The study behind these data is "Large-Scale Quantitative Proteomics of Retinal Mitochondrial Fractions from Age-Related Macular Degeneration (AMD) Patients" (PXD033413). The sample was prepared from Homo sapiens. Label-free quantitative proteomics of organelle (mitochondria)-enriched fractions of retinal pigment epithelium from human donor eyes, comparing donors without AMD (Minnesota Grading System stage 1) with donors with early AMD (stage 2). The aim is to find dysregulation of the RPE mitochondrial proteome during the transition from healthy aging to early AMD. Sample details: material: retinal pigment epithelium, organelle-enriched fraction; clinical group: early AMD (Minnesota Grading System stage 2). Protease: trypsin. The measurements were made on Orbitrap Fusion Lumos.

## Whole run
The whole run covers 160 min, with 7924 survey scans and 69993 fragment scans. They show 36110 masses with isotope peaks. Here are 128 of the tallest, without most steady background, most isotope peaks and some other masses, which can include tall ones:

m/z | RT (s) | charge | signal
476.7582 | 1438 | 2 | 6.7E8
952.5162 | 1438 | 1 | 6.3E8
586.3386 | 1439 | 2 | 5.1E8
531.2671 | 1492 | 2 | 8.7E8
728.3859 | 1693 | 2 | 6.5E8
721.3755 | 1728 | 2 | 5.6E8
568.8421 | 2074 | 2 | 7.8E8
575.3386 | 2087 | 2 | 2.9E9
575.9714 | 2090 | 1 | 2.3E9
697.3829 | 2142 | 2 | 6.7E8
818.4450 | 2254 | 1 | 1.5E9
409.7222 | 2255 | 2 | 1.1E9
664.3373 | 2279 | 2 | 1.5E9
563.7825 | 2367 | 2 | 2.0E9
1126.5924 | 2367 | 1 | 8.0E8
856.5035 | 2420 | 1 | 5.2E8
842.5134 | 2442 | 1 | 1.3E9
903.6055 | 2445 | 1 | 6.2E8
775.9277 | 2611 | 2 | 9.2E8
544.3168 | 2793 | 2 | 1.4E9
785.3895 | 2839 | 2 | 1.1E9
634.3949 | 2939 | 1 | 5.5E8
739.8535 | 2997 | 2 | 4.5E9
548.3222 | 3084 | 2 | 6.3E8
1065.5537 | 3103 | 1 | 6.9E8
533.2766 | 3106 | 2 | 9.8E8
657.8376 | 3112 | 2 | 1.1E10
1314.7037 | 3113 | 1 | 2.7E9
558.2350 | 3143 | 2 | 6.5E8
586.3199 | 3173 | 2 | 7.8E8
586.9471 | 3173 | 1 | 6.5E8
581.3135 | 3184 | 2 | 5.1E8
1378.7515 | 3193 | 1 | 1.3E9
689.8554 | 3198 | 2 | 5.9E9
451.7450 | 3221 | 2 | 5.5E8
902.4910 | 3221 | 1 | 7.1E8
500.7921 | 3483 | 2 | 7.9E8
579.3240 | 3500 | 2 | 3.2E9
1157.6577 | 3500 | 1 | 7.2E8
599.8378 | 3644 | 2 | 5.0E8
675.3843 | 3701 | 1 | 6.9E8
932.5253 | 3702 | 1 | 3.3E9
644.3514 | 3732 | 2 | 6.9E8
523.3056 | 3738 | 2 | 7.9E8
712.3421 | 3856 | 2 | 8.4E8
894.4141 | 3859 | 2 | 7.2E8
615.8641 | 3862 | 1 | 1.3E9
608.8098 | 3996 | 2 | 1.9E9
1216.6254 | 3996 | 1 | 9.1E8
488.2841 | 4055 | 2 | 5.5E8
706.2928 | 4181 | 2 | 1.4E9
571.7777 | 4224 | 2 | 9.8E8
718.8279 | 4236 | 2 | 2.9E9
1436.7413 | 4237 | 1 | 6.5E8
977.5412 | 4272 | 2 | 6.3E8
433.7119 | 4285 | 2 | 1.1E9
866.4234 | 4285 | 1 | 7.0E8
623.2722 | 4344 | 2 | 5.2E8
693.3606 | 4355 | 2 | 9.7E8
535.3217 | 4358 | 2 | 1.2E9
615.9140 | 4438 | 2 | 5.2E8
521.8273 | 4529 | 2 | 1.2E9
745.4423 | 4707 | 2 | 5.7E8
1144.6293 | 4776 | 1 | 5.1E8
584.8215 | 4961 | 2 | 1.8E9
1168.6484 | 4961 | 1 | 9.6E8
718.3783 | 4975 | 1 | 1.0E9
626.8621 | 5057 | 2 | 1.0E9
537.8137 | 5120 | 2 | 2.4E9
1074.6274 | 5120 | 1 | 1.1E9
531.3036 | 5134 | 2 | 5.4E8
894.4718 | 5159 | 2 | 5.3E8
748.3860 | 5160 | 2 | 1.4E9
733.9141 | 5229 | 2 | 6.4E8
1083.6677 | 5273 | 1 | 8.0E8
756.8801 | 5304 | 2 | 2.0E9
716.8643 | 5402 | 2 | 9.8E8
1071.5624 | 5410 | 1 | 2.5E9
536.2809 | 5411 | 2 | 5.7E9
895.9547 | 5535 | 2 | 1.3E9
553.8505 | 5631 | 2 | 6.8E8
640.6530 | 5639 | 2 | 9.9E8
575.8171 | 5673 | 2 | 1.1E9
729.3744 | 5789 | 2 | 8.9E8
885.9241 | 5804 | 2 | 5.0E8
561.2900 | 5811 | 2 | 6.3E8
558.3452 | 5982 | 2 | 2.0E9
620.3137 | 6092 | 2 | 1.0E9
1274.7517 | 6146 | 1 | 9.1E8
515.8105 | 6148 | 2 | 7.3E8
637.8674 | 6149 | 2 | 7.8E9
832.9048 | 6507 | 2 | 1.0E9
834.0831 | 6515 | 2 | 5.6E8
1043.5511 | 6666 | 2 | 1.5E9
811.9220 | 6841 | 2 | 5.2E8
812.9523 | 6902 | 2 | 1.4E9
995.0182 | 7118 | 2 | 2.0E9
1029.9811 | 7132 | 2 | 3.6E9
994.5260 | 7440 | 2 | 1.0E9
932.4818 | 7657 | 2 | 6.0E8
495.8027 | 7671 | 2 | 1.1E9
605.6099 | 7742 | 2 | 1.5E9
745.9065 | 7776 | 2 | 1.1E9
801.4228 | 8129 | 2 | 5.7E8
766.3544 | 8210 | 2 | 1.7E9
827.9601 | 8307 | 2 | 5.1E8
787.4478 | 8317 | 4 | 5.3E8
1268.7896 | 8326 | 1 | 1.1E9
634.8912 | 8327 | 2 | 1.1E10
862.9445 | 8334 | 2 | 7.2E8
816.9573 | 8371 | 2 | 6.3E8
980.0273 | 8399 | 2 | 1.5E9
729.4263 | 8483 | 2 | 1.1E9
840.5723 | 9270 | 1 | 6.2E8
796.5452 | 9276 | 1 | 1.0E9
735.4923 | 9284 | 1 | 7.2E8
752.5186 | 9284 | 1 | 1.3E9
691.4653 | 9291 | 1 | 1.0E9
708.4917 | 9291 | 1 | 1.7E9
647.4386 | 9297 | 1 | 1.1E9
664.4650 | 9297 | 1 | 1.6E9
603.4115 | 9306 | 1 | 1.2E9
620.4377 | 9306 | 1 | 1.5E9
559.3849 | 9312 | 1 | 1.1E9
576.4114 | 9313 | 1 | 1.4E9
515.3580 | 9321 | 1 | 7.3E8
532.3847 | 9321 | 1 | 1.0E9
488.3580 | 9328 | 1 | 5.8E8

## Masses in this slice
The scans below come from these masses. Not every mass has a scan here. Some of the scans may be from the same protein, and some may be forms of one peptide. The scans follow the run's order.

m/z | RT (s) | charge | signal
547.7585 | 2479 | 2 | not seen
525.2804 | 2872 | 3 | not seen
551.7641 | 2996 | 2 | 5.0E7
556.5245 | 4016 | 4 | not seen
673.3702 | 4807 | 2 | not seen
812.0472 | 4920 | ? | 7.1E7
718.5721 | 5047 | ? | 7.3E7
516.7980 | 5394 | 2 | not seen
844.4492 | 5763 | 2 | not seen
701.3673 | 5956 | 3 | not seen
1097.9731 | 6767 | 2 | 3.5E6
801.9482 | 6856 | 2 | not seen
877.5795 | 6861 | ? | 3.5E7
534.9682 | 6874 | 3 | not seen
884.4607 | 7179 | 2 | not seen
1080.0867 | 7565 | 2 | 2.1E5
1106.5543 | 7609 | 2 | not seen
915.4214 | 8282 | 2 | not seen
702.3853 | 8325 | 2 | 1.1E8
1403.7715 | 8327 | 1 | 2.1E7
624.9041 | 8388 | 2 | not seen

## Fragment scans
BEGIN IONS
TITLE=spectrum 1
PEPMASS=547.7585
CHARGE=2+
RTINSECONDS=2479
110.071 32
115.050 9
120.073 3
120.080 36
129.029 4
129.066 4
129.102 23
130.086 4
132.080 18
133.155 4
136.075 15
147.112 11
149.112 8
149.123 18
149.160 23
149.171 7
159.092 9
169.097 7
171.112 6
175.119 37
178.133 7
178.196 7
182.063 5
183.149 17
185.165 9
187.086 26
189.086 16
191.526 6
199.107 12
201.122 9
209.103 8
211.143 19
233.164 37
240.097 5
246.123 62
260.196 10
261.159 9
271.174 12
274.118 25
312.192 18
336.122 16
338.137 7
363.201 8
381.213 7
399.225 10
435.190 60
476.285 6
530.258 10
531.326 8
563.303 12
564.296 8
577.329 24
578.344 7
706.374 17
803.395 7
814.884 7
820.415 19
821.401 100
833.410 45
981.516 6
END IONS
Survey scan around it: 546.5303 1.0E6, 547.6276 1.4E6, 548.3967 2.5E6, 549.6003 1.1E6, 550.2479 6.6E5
Interpreted peaks: nothing assigned
Top candidate: unassigned

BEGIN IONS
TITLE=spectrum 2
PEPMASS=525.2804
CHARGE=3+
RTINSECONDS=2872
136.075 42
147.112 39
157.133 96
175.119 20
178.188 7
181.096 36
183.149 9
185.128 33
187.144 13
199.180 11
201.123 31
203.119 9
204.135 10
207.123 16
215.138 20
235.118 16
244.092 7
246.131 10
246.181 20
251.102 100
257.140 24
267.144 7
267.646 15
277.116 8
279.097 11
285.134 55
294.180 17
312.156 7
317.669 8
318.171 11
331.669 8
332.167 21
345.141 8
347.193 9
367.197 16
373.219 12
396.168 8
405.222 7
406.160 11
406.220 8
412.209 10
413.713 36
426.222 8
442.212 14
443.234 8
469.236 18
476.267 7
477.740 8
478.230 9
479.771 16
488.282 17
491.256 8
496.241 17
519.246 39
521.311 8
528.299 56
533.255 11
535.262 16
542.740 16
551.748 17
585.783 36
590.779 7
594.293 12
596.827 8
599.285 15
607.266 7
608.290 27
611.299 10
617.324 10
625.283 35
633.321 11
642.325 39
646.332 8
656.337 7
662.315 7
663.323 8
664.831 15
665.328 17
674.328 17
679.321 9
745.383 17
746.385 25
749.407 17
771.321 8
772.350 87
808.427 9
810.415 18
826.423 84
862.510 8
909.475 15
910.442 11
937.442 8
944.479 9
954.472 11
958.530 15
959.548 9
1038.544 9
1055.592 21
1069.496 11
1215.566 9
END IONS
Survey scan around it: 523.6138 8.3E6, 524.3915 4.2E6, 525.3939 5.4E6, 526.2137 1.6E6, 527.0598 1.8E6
Interpreted peaks: y1 = 147.112 | y2 = 246.181 | y8 = 958.530 | y8(2+) = 479.771 | y9 = 1055.592 | y9(2+) = 528.299 | y10(2+) = 596.827 | b2 = 285.134 | b4 = 519.246 | b9(2+) = 551.748 | b10 = 1215.566 | b10(2+) = 608.290 | b11(2+) = 664.831 | b9-H2O(2+) = 542.740 | b10-H2O(2+) = 599.285 | a2 = 257.140 | b11(2+)+i = 665.328
Top candidate: HFPHPPQC[+57.0215]TLLVK
Conf.: firm
Lower-ranked matches: none close
Protein: ER membrane protein complex subunit 1 (EMC1, Q8N766)

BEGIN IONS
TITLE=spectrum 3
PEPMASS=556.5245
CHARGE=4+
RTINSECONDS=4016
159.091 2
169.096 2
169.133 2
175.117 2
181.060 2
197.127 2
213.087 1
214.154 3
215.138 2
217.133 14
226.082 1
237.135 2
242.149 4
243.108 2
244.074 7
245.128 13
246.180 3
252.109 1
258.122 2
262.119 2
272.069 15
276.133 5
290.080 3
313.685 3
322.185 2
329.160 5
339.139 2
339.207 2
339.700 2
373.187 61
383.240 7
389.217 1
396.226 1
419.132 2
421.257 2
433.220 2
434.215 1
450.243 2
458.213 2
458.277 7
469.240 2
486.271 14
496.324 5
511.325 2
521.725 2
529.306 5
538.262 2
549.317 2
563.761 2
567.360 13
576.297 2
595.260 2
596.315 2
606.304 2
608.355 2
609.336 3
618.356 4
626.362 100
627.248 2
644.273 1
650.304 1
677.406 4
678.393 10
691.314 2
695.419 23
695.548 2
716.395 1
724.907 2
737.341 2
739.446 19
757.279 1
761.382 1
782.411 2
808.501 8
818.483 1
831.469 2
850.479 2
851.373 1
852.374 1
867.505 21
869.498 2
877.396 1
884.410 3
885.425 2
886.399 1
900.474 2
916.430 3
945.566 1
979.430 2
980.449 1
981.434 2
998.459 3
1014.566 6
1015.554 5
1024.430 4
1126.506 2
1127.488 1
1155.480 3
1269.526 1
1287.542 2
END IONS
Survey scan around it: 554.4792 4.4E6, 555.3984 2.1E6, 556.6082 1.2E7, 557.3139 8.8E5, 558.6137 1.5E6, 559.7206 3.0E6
Interpreted peaks: y2 = 246.180 | y3 = 383.240 | y4 = 496.324 | y5 = 567.360 | y6 = 695.419 | y7 = 808.501 | y13(2+) = 724.907 | y16(3+) = 596.315 | b2 = 290.080 | b9(2+) = 521.725 | b11(2+) = 644.273 | y6-NH3 = 678.393 | y6-NH3(2+) = 339.700 | y13-NH3(2+) = 716.395 | b2-H2O = 272.069 | b3-H2O = 419.132 | b6-H2O = 757.279 | b9-H2O = 1024.430 | b10-H2O = 1155.480 | b11-H2O = 1269.526 | b17-H2O(2+) = 980.449 | int(ALH) = 322.185 | int(SNH) = 339.139 | int(ALHV) = 421.257 | int(QALH) = 450.243
Top candidate: EC[+57.0215]FSNHPLGMNQLQALHVK
Conf.: firm
Lower-ranked matches: none close
Protein: LETM1 domain-containing protein 1 (LETMD1, Q6P1Q0)

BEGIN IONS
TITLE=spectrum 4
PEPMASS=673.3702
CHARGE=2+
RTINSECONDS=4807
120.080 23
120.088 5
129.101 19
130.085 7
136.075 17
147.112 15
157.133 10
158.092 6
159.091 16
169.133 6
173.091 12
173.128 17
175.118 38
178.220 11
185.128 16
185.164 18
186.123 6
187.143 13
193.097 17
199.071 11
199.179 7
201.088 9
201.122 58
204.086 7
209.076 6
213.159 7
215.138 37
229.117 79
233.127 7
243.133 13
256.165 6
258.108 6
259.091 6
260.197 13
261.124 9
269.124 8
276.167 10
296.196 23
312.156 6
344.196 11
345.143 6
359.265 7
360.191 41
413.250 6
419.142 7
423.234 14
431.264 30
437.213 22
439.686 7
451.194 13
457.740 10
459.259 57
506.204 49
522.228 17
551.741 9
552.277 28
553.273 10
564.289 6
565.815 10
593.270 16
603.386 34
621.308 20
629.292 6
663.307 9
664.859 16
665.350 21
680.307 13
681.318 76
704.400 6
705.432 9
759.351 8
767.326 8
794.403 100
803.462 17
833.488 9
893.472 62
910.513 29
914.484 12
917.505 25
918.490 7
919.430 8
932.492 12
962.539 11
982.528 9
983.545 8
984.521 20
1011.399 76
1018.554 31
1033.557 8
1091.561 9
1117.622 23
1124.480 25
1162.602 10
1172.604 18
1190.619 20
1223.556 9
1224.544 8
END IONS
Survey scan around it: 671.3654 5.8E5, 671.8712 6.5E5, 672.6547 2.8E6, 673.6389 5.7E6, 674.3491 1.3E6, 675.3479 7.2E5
Interpreted peaks: y1 = 147.112 | y2 = 260.197 | y3 = 359.265 | y5 = 603.386 | y7 = 803.462 | y8 = 917.505 | y8(2+) = 459.259 | y9 = 1018.554 | y10 = 1117.622 | b2 = 229.117 | y1-H2O = 129.101 | y1-NH3 = 130.085 | a2 = 201.122 | prec-NH3(2+) = 664.859 | int(PFV) = 344.196 | imm F = 120.080
Top candidate: VEVTNEAPFVLK
Conf.: firm
Lower-ranked matches: none close
Protein: Cadherin-3 (CDH3, P22223)

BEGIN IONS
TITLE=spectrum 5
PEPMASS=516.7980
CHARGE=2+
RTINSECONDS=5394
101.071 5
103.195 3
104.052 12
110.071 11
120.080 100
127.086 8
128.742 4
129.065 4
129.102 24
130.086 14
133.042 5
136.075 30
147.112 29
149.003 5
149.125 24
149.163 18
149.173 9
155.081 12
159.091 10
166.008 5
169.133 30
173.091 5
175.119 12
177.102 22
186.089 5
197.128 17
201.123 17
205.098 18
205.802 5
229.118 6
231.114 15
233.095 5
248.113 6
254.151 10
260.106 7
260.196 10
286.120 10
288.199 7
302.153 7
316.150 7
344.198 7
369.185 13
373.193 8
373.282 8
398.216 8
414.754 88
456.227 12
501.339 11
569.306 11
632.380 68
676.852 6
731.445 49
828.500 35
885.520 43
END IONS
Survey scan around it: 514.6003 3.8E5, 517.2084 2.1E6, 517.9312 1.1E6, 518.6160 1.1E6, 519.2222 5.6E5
Interpreted peaks: y1 = 147.112 | y2 = 260.196 | y3 = 373.282 | y4 = 501.339 | y5 = 632.380 | y6 = 731.445 | y7 = 828.500 | y7(2+) = 414.754 | y8 = 885.520 | b2 = 205.098 | b3 = 302.153 | y1-H2O = 129.102 | y1-NH3 = 130.086 | a2 = 177.102 | int(GP-CO) = 127.086 | int(GP) = 155.081 | int(PV-CO) = 169.133 | int(PV) = 197.128 | int(VM) = 231.114 | int(GPV) = 254.151 | int(MQ) = 260.106 | int(MQI) = 373.193 | int(PVMQ) = 456.227 | imm Q = 101.071 | imm M = 104.052 | imm F = 120.080
Top candidate: FGPVMQILK
Conf.: firm
Lower-ranked matches: none close
Protein: Aldehyde dehydrogenase, mitochondrial (ALDH2, P05091)

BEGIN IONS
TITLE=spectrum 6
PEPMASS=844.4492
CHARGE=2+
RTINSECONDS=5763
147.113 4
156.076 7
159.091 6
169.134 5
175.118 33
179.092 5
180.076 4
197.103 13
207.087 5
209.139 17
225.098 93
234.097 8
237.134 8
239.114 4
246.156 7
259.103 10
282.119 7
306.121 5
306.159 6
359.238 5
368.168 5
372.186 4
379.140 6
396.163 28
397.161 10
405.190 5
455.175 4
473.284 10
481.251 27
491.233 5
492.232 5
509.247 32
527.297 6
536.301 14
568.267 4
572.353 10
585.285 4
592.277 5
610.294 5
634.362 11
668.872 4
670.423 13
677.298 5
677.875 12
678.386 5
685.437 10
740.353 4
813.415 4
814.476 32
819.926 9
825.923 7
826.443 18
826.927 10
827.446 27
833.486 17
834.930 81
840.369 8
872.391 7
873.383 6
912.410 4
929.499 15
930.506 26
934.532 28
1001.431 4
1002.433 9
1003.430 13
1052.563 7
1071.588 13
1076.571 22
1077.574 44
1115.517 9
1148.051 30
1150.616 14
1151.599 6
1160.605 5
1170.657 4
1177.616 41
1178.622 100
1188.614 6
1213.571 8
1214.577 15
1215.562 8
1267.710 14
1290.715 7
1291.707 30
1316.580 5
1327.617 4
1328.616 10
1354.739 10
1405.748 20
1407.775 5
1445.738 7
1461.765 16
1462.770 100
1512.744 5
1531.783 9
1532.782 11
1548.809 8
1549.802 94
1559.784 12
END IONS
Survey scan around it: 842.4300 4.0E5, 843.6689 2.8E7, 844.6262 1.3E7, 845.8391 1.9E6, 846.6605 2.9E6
Interpreted peaks: y1 = 175.118 | y6 = 670.423 | y7 = 833.486 | y8 = 934.532 | y9 = 1071.588 | y9(2+) = 536.301 | y10 = 1170.657 | y11 = 1267.710 | y11(2+) = 634.362 | y12 = 1354.739 | y12(2+) = 677.875 | b9 = 1115.517 | y9-H2O(2+) = 527.297 | y12-H2O(2+) = 668.872 | a2 = 306.159 | imm W = 159.091
Top candidate: WFSPVHTYPLLATR
Conf.: good
Lower-ranked matches: none close
Protein: Beta-1-syntrophin (SNTB1, Q13884)

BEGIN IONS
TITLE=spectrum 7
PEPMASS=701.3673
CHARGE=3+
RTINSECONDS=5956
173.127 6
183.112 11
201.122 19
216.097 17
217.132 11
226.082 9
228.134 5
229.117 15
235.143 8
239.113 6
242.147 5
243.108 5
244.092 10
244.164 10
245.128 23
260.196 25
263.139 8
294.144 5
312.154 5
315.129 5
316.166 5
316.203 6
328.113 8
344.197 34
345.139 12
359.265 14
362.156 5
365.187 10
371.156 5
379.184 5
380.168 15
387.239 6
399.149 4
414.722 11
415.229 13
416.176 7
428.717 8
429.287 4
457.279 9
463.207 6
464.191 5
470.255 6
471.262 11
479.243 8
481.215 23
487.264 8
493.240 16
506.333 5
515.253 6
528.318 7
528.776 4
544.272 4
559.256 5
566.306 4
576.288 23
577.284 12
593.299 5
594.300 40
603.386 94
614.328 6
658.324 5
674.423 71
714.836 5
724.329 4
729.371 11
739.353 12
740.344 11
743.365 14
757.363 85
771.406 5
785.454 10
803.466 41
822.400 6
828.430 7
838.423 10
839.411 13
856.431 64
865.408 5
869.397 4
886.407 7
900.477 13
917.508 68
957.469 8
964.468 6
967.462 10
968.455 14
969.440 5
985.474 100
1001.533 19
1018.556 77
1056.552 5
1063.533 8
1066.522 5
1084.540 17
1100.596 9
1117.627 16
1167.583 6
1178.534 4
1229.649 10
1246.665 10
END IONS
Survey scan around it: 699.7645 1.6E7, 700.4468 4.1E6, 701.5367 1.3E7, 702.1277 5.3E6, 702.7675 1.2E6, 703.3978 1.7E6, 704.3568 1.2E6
Compared with scan 4, the neutral mass is about 756.35 Da heavier. Shared peaks include that scan's y2, y3, y5, y7, y8, y9 and y10. Shifted by that mass: that scan's b2 to 985.474 (b8 here).
Interpreted peaks: y2 = 260.196 | y3 = 359.265 | y4 = 506.333 | y5 = 603.386 | y6 = 674.423 | y7 = 803.466 | y8 = 917.508 | y9 = 1018.556 | y10 = 1117.627 | y11 = 1246.665 | b2 = 243.108 | b3 = 380.168 | b4 = 481.215 | b5 = 594.300 | b6 = 757.363 | b6(2+) = 379.184 | b7 = 856.431 | b7(2+) = 428.717 | b8 = 985.474 | b8(2+) = 493.240 | b9 = 1084.540 | b10(2+) = 593.299 | b12(2+) = 714.836 | y7-H2O = 785.454 | y8-NH3 = 900.477 | y9-NH3 = 1001.533 | y10-NH3 = 1100.596 | y11-NH3 = 1229.649 | b2-NH3 = 226.082 | b3-H2O = 362.156 | b4-H2O = 463.207 | b4-NH3 = 464.191 | b5-H2O = 576.288 | b6-H2O = 739.353 | b7-H2O = 838.423 | b7-NH3 = 839.411 | b8-H2O = 967.462 | b8-NH3 = 968.455 | b9-H2O = 1066.522 | b10-H2O = 1167.583 | a5 = 566.306 | a6 = 729.371 | a7 = 828.430 | a9 = 1056.552 | int(VT-CO) = 173.127 | int(VT-H2O) = 183.112 | int(VT) = 201.122 | int(TN) = 216.097 | int(PF-CO) = 217.132 | int(VE) = 229.117 | int(YV-CO) = 235.143 | int(HT) = 239.113 | int(NE) = 244.092 | int(PF) = 245.128 | int(YV) = 263.139 | int(NEA) = 315.129 | int(APF) = 316.166 | int(PFV) = 344.197 | int(TNE) = 345.139 | int(TNEA) = 416.176 | int(PFVL) = 457.279
Top candidate: NQHTLYVEVTNEAPFVLK
Conf.: firm
Lower-ranked matches: none close
Protein: Cadherin-3 (CDH3, P22223)

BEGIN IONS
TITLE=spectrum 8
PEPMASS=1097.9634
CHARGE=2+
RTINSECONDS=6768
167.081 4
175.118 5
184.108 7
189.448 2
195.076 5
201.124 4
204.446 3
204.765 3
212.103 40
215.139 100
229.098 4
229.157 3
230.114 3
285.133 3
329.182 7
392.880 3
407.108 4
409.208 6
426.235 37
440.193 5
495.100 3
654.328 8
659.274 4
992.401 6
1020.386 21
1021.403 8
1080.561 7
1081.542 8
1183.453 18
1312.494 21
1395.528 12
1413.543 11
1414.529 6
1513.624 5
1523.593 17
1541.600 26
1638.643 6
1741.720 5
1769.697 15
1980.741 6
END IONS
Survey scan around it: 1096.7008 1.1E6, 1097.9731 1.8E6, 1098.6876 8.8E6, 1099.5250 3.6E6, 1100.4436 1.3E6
Interpreted peaks: y2 = 215.139 | y3 = 329.182 | y4 = 426.235 | y6 = 654.328 | b8 = 1020.386 | b9 = 1183.453 | b10 = 1312.494 | b11 = 1413.543 | b12 = 1541.600 | b13 = 1638.643 | b14 = 1769.697 | y4-NH3 = 409.208 | b11-H2O = 1395.528 | b12-H2O = 1523.593 | a2 = 201.124 | a8 = 992.401 | int(PN-CO) = 184.108 | int(PN) = 212.103 | int(PM) = 229.098 | int(TQ) = 230.114 | int(FH) = 285.133 | int(C[+57.0215]MD) = 407.108 | int(PMPN) = 440.193
Top candidate: DLTC[+57.0215]MDFHYETQPMPNPV
Conf.: firm
Lower-ranked matches: none close
Protein: Lipase maturation factor 1 (LMF1, Q96S06)

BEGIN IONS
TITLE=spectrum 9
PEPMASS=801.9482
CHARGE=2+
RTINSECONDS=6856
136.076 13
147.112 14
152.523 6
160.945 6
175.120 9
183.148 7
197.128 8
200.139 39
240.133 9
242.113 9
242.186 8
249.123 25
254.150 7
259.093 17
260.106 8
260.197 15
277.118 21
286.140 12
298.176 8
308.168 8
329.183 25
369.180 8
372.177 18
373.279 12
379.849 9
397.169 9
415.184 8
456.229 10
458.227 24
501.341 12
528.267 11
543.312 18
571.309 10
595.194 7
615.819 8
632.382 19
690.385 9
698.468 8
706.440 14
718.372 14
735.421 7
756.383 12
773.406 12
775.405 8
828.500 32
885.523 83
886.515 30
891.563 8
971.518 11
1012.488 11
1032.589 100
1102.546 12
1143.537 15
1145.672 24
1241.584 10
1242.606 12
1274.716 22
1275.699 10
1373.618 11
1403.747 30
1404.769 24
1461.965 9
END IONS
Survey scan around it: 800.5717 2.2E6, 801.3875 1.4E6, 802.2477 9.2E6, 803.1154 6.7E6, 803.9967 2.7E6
Against scan 5, this peptide measures about 570.30 Da heavier. Shared peaks include scan 5's y1, y2, y3, y4, y5, y7 and y8. Shifted by that mass: scan 5's b2 to 775.405 (b7 here).
Interpreted peaks: y1 = 147.112 | y2 = 260.197 | y3 = 373.279 | y4 = 501.341 | y5 = 632.382 | y7 = 828.500 | y8 = 885.523 | y9 = 1032.589 | y10 = 1145.672 | y11 = 1274.716 | y12 = 1403.747 | b2 = 200.139 | b3 = 329.183 | b4 = 458.227 | b5 = 571.309 | b6 = 718.372 | b7 = 775.405 | b9 = 971.518 | b10 = 1102.546 | b11(2+) = 615.819 | y2-H2O = 242.186 | a5 = 543.312 | a6 = 690.385 | int(PV) = 197.128 | int(GPV) = 254.150 | int(EE) = 259.093 | int(MQ) = 260.106 | int(EEI) = 372.177 | int(PVMQ) = 456.229
Top candidate: AKEEIFGPVMQILK
Conf.: firm
Lower-ranked matches: none close
Protein: Aldehyde dehydrogenase, mitochondrial (ALDH2, P05091)

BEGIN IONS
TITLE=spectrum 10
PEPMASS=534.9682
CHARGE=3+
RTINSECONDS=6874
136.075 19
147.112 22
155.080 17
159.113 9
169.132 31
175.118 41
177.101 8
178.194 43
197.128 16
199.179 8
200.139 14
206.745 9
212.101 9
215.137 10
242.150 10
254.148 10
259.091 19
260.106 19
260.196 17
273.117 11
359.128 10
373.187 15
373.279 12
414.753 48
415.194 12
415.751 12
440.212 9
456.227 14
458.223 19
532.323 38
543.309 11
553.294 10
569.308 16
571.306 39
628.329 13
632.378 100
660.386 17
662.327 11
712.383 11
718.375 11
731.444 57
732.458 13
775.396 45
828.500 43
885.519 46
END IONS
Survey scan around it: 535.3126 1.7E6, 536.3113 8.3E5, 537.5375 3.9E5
The same neutral mass as scan 9, at another charge and at about the same time. Shared peaks include scan 9's b6, b7, y1, y2, y3, y5, y7 and y8.
Interpreted peaks: y1 = 147.112 | y2 = 260.196 | y3 = 373.279 | y5 = 632.378 | y6 = 731.444 | y7 = 828.500 | y7(2+) = 414.753 | y8 = 885.519 | b2 = 200.139 | b4 = 458.223 | b5 = 571.306 | b6 = 718.375 | b7 = 775.396 | b4-H2O = 440.212 | b5-H2O = 553.294 | a5 = 543.309 | int(GP) = 155.080 | int(PV-CO) = 169.132 | int(PV) = 197.128 | int(QI) = 242.150 | int(GPV) = 254.148 | int(EE) = 259.091 | int(MQ) = 260.106 | int(MQI) = 373.187 | int(PVMQ) = 456.227 | int(PVMQI) = 569.308
Top candidate: AKEEIFGPVMQILK
Conf.: firm
Lower-ranked matches: none close
Protein: Aldehyde dehydrogenase, mitochondrial (ALDH2, P05091)

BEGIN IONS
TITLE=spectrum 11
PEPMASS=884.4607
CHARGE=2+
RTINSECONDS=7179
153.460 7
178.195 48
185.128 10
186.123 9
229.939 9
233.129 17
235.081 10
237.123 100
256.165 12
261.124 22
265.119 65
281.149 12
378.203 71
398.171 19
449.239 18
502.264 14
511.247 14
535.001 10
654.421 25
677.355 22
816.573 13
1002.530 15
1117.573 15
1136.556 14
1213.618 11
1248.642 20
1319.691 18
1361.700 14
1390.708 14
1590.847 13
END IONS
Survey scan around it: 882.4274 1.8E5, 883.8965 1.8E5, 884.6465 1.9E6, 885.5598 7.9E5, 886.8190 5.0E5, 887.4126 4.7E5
Interpreted peaks: y2 = 281.149 | y6 = 677.355 | y11 = 1248.642 | y12 = 1319.691 | b2 = 265.119 | b3 = 378.203 | b4 = 449.239 | b13 = 1390.708 | b5-H2O = 502.264 | a2 = 237.123 | int(LA) = 185.128 | int(GK) = 186.123 | int(PY-CO) = 233.129 | int(LAA) = 256.165 | int(PY) = 261.124
Top candidate: TYLAALETLDNGKPYV
Conf.: good
Lower-ranked matches: none close
Protein: Aldehyde dehydrogenase, mitochondrial (ALDH2, P05091)

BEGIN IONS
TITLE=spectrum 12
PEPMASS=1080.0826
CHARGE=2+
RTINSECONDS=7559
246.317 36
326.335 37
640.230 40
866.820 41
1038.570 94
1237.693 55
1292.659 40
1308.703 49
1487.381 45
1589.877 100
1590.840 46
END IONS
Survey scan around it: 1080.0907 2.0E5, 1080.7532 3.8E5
Interpreted peaks: y8 = 1038.570 | y11 = 1237.693 | y12 = 1308.703 | y15 = 1589.877
Top candidate: ALEQQPLAAGAAPPELQWLR
Conf.: tentative
Lower-ranked matches: none close
Protein: Pericentrin (PCNT, O95613), if the peptide is right

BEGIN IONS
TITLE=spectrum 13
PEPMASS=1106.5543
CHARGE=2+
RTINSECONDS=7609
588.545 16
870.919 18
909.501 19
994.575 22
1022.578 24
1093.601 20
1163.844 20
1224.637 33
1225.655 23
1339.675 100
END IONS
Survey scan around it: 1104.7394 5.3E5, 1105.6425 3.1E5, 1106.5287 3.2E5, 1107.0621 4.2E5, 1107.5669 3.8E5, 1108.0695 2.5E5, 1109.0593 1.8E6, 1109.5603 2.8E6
Interpreted peaks: b8 = 909.501 | b9 = 1022.578 | b10 = 1093.601 | b11 = 1224.637 | b12 = 1339.675 | a9 = 994.575
Top candidate: ILRDPAGWLAMDPDSGQVTAV
Conf.: good
Lower-ranked matches: none close
Protein: Cadherin-3 (CDH3, P22223)

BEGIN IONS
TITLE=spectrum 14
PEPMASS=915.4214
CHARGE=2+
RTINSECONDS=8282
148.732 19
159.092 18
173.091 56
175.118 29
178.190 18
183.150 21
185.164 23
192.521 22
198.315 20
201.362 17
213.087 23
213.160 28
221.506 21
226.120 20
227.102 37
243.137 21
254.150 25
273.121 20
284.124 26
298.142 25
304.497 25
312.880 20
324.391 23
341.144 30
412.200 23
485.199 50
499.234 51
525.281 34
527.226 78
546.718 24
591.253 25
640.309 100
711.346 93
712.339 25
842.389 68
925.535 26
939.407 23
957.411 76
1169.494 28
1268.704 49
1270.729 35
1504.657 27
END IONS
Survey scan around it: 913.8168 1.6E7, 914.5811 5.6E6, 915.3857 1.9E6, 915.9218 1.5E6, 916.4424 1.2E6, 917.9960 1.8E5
Compared with scan 13, this peptide measures about 382.27 Da lighter. Moved by the same mass: that scan's b8 to 527.226 (b5 here), b9 to 640.309 (b6 here), b10 to 711.346 (b7 here), b11 to 842.389 (b8 here), b12 to 957.411 (b9 here).
Interpreted peaks: b2 = 213.087 | b3 = 284.124 | b4 = 341.144 | b5 = 527.226 | b6 = 640.309 | b7 = 711.346 | b8 = 842.389 | b9 = 957.411 | b11 = 1169.494 | b9-H2O = 939.407 | int(PAG) = 226.120 | int(SGQ) = 273.121 | int(PAGW) = 412.200 | int(PDSGQ) = 485.199 | int(PAGWL) = 525.281 | imm W = 159.092
Top candidate: DPAGWLAMDPDSGQVTAV
Conf.: firm
Lower-ranked matches: none close
Protein: Cadherin-3 (CDH3, P22223)

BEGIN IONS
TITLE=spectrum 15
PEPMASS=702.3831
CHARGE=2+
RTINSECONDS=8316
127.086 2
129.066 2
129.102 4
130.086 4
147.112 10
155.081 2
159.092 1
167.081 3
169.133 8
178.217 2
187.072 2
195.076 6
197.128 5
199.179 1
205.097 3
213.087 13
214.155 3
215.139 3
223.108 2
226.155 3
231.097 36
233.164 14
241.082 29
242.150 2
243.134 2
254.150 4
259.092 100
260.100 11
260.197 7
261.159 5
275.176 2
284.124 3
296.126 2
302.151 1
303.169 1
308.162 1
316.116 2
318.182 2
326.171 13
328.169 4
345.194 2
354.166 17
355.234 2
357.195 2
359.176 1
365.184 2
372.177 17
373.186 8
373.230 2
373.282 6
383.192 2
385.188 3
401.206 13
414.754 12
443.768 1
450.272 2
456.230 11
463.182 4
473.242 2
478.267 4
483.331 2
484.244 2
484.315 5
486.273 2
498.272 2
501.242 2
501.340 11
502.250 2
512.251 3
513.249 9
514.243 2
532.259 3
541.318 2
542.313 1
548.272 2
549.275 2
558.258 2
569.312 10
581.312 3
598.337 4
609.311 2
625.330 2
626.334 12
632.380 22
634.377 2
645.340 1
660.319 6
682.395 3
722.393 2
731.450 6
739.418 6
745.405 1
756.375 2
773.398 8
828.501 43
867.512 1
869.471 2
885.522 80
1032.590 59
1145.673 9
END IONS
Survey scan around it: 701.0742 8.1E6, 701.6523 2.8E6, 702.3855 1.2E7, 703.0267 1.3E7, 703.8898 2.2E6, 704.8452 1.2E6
Compared with scan 9, this peptide measures about 199.13 Da lighter. Recurring here: that scan's y2, y3, y4, y5, y7, y8, y9 and y10. Shifted by that mass: scan 9's b4 to 259.092 (b2 here), b5 to 372.177 (b3 here).
Interpreted peaks: y1 = 147.112 | y2 = 260.197 | y3 = 373.282 | y4 = 501.340 | y5 = 632.380 | y6 = 731.450 | y7 = 828.501 | y7(2+) = 414.754 | y8 = 885.522 | y9 = 1032.590 | y10 = 1145.673 | b2 = 259.092 | b3 = 372.177 | y1-H2O = 129.102 | y1-NH3 = 130.086 | y4-H2O = 483.331 | y4-NH3 = 484.315 | b2-H2O = 241.082 | b3-H2O = 354.166 | b5-H2O = 558.258 | a2 = 231.097 | int(GP-CO) = 127.086 | int(GP) = 155.081 | int(PV-CO) = 169.133 | int(PV) = 197.128 | int(FG) = 205.097 | int(QI-CO) = 214.155 | int(EI-CO) = 215.139 | int(IF-CO) = 233.164 | int(QI) = 242.150 | int(EI) = 243.134 | int(GPV) = 254.150 | int(IF) = 261.159 | int(FGP) = 302.151 | int(IFG) = 318.182 | int(PVM) = 328.169 | int(QIL) = 355.234 | int(VMQ) = 359.176 | int(GPVM) = 385.188 | int(PVMQ) = 456.230 | int(MQIL) = 486.273 | int(PVMQI) = 569.312 | int(PVMQIL) = 682.395
Top candidate: EEIFGPVMQILK
Conf.: firm
Lower-ranked matches: none close
Protein: Aldehyde dehydrogenase, mitochondrial (ALDH2, P05091)

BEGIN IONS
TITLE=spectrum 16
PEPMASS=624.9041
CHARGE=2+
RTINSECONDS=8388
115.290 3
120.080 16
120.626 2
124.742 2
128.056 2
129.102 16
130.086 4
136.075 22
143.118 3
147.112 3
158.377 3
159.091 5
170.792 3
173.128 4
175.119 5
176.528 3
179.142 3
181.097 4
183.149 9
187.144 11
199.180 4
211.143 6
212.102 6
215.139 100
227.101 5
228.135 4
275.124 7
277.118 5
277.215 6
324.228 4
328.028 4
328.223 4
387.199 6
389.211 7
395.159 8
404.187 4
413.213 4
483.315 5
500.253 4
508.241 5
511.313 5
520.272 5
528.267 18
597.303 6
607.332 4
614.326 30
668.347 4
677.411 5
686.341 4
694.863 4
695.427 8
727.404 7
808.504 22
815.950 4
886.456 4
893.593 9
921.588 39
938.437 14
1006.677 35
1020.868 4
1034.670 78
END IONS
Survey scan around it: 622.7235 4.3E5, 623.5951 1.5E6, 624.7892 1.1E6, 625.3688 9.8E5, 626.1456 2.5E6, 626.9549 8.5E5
Interpreted peaks: y2 = 215.139 | y3 = 328.223 | b7 = 808.504 | b8 = 921.588 | b9 = 1034.670 | b6-H2O = 677.411 | a8 = 893.593 | a9 = 1006.677 | int(PI-CO) = 183.149 | int(PI) = 211.143 | int(PIL) = 324.228
Top candidate: RPILQSLLLPV
Conf.: fair
Lower-ranked matches: none close
Protein: ER membrane protein complex subunit 1 (EMC1, Q8N766), if the peptide is right

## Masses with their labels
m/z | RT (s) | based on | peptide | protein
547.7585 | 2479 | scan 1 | unassigned | -
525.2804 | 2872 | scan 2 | HFPHPPQC[+57.0215]TLLVK | EMC1
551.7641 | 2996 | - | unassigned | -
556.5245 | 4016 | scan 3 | EC[+57.0215]FSNHPLGMNQLQALHVK | LETMD1
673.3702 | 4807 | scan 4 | VEVTNEAPFVLK | CDH3
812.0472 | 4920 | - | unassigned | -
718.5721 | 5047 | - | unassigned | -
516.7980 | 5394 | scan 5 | FGPVMQILK | ALDH2
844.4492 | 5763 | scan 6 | WFSPVHTYPLLATR | SNTB1
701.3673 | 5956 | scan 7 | NQHTLYVEVTNEAPFVLK | CDH3
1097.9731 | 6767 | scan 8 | DLTC[+57.0215]MDFHYETQPMPNPV | LMF1
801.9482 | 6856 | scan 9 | AKEEIFGPVMQILK | ALDH2
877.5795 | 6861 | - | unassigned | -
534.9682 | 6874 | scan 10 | AKEEIFGPVMQILK | ALDH2
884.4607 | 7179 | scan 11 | TYLAALETLDNGKPYV | ALDH2
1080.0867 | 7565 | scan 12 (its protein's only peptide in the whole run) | ALEQQPLAAGAAPPELQWLR (uncertain) | PCNT, if the peptide is right (rests on one peptide)
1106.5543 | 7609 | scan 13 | ILRDPAGWLAMDPDSGQVTAV | CDH3
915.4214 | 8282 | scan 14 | DPAGWLAMDPDSGQVTAV | CDH3
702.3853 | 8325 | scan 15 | EEIFGPVMQILK | ALDH2
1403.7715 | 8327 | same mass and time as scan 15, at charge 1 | EEIFGPVMQILK | ALDH2
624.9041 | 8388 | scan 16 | RPILQSLLLPV (uncertain) | EMC1, if the peptide is right

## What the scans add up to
- Scans 4, 7, 13 and 14: 4 peptides of Cadherin-3 (CDH3, P22223). These scans cover residues 402-419 and 478-498 of its 829 residues.
- Scans 5, 9, 10, 11 and 15: 4 peptides of Aldehyde dehydrogenase, mitochondrial (ALDH2, P05091). These scans cover residues 117-132 and 413-426 of its 517 residues.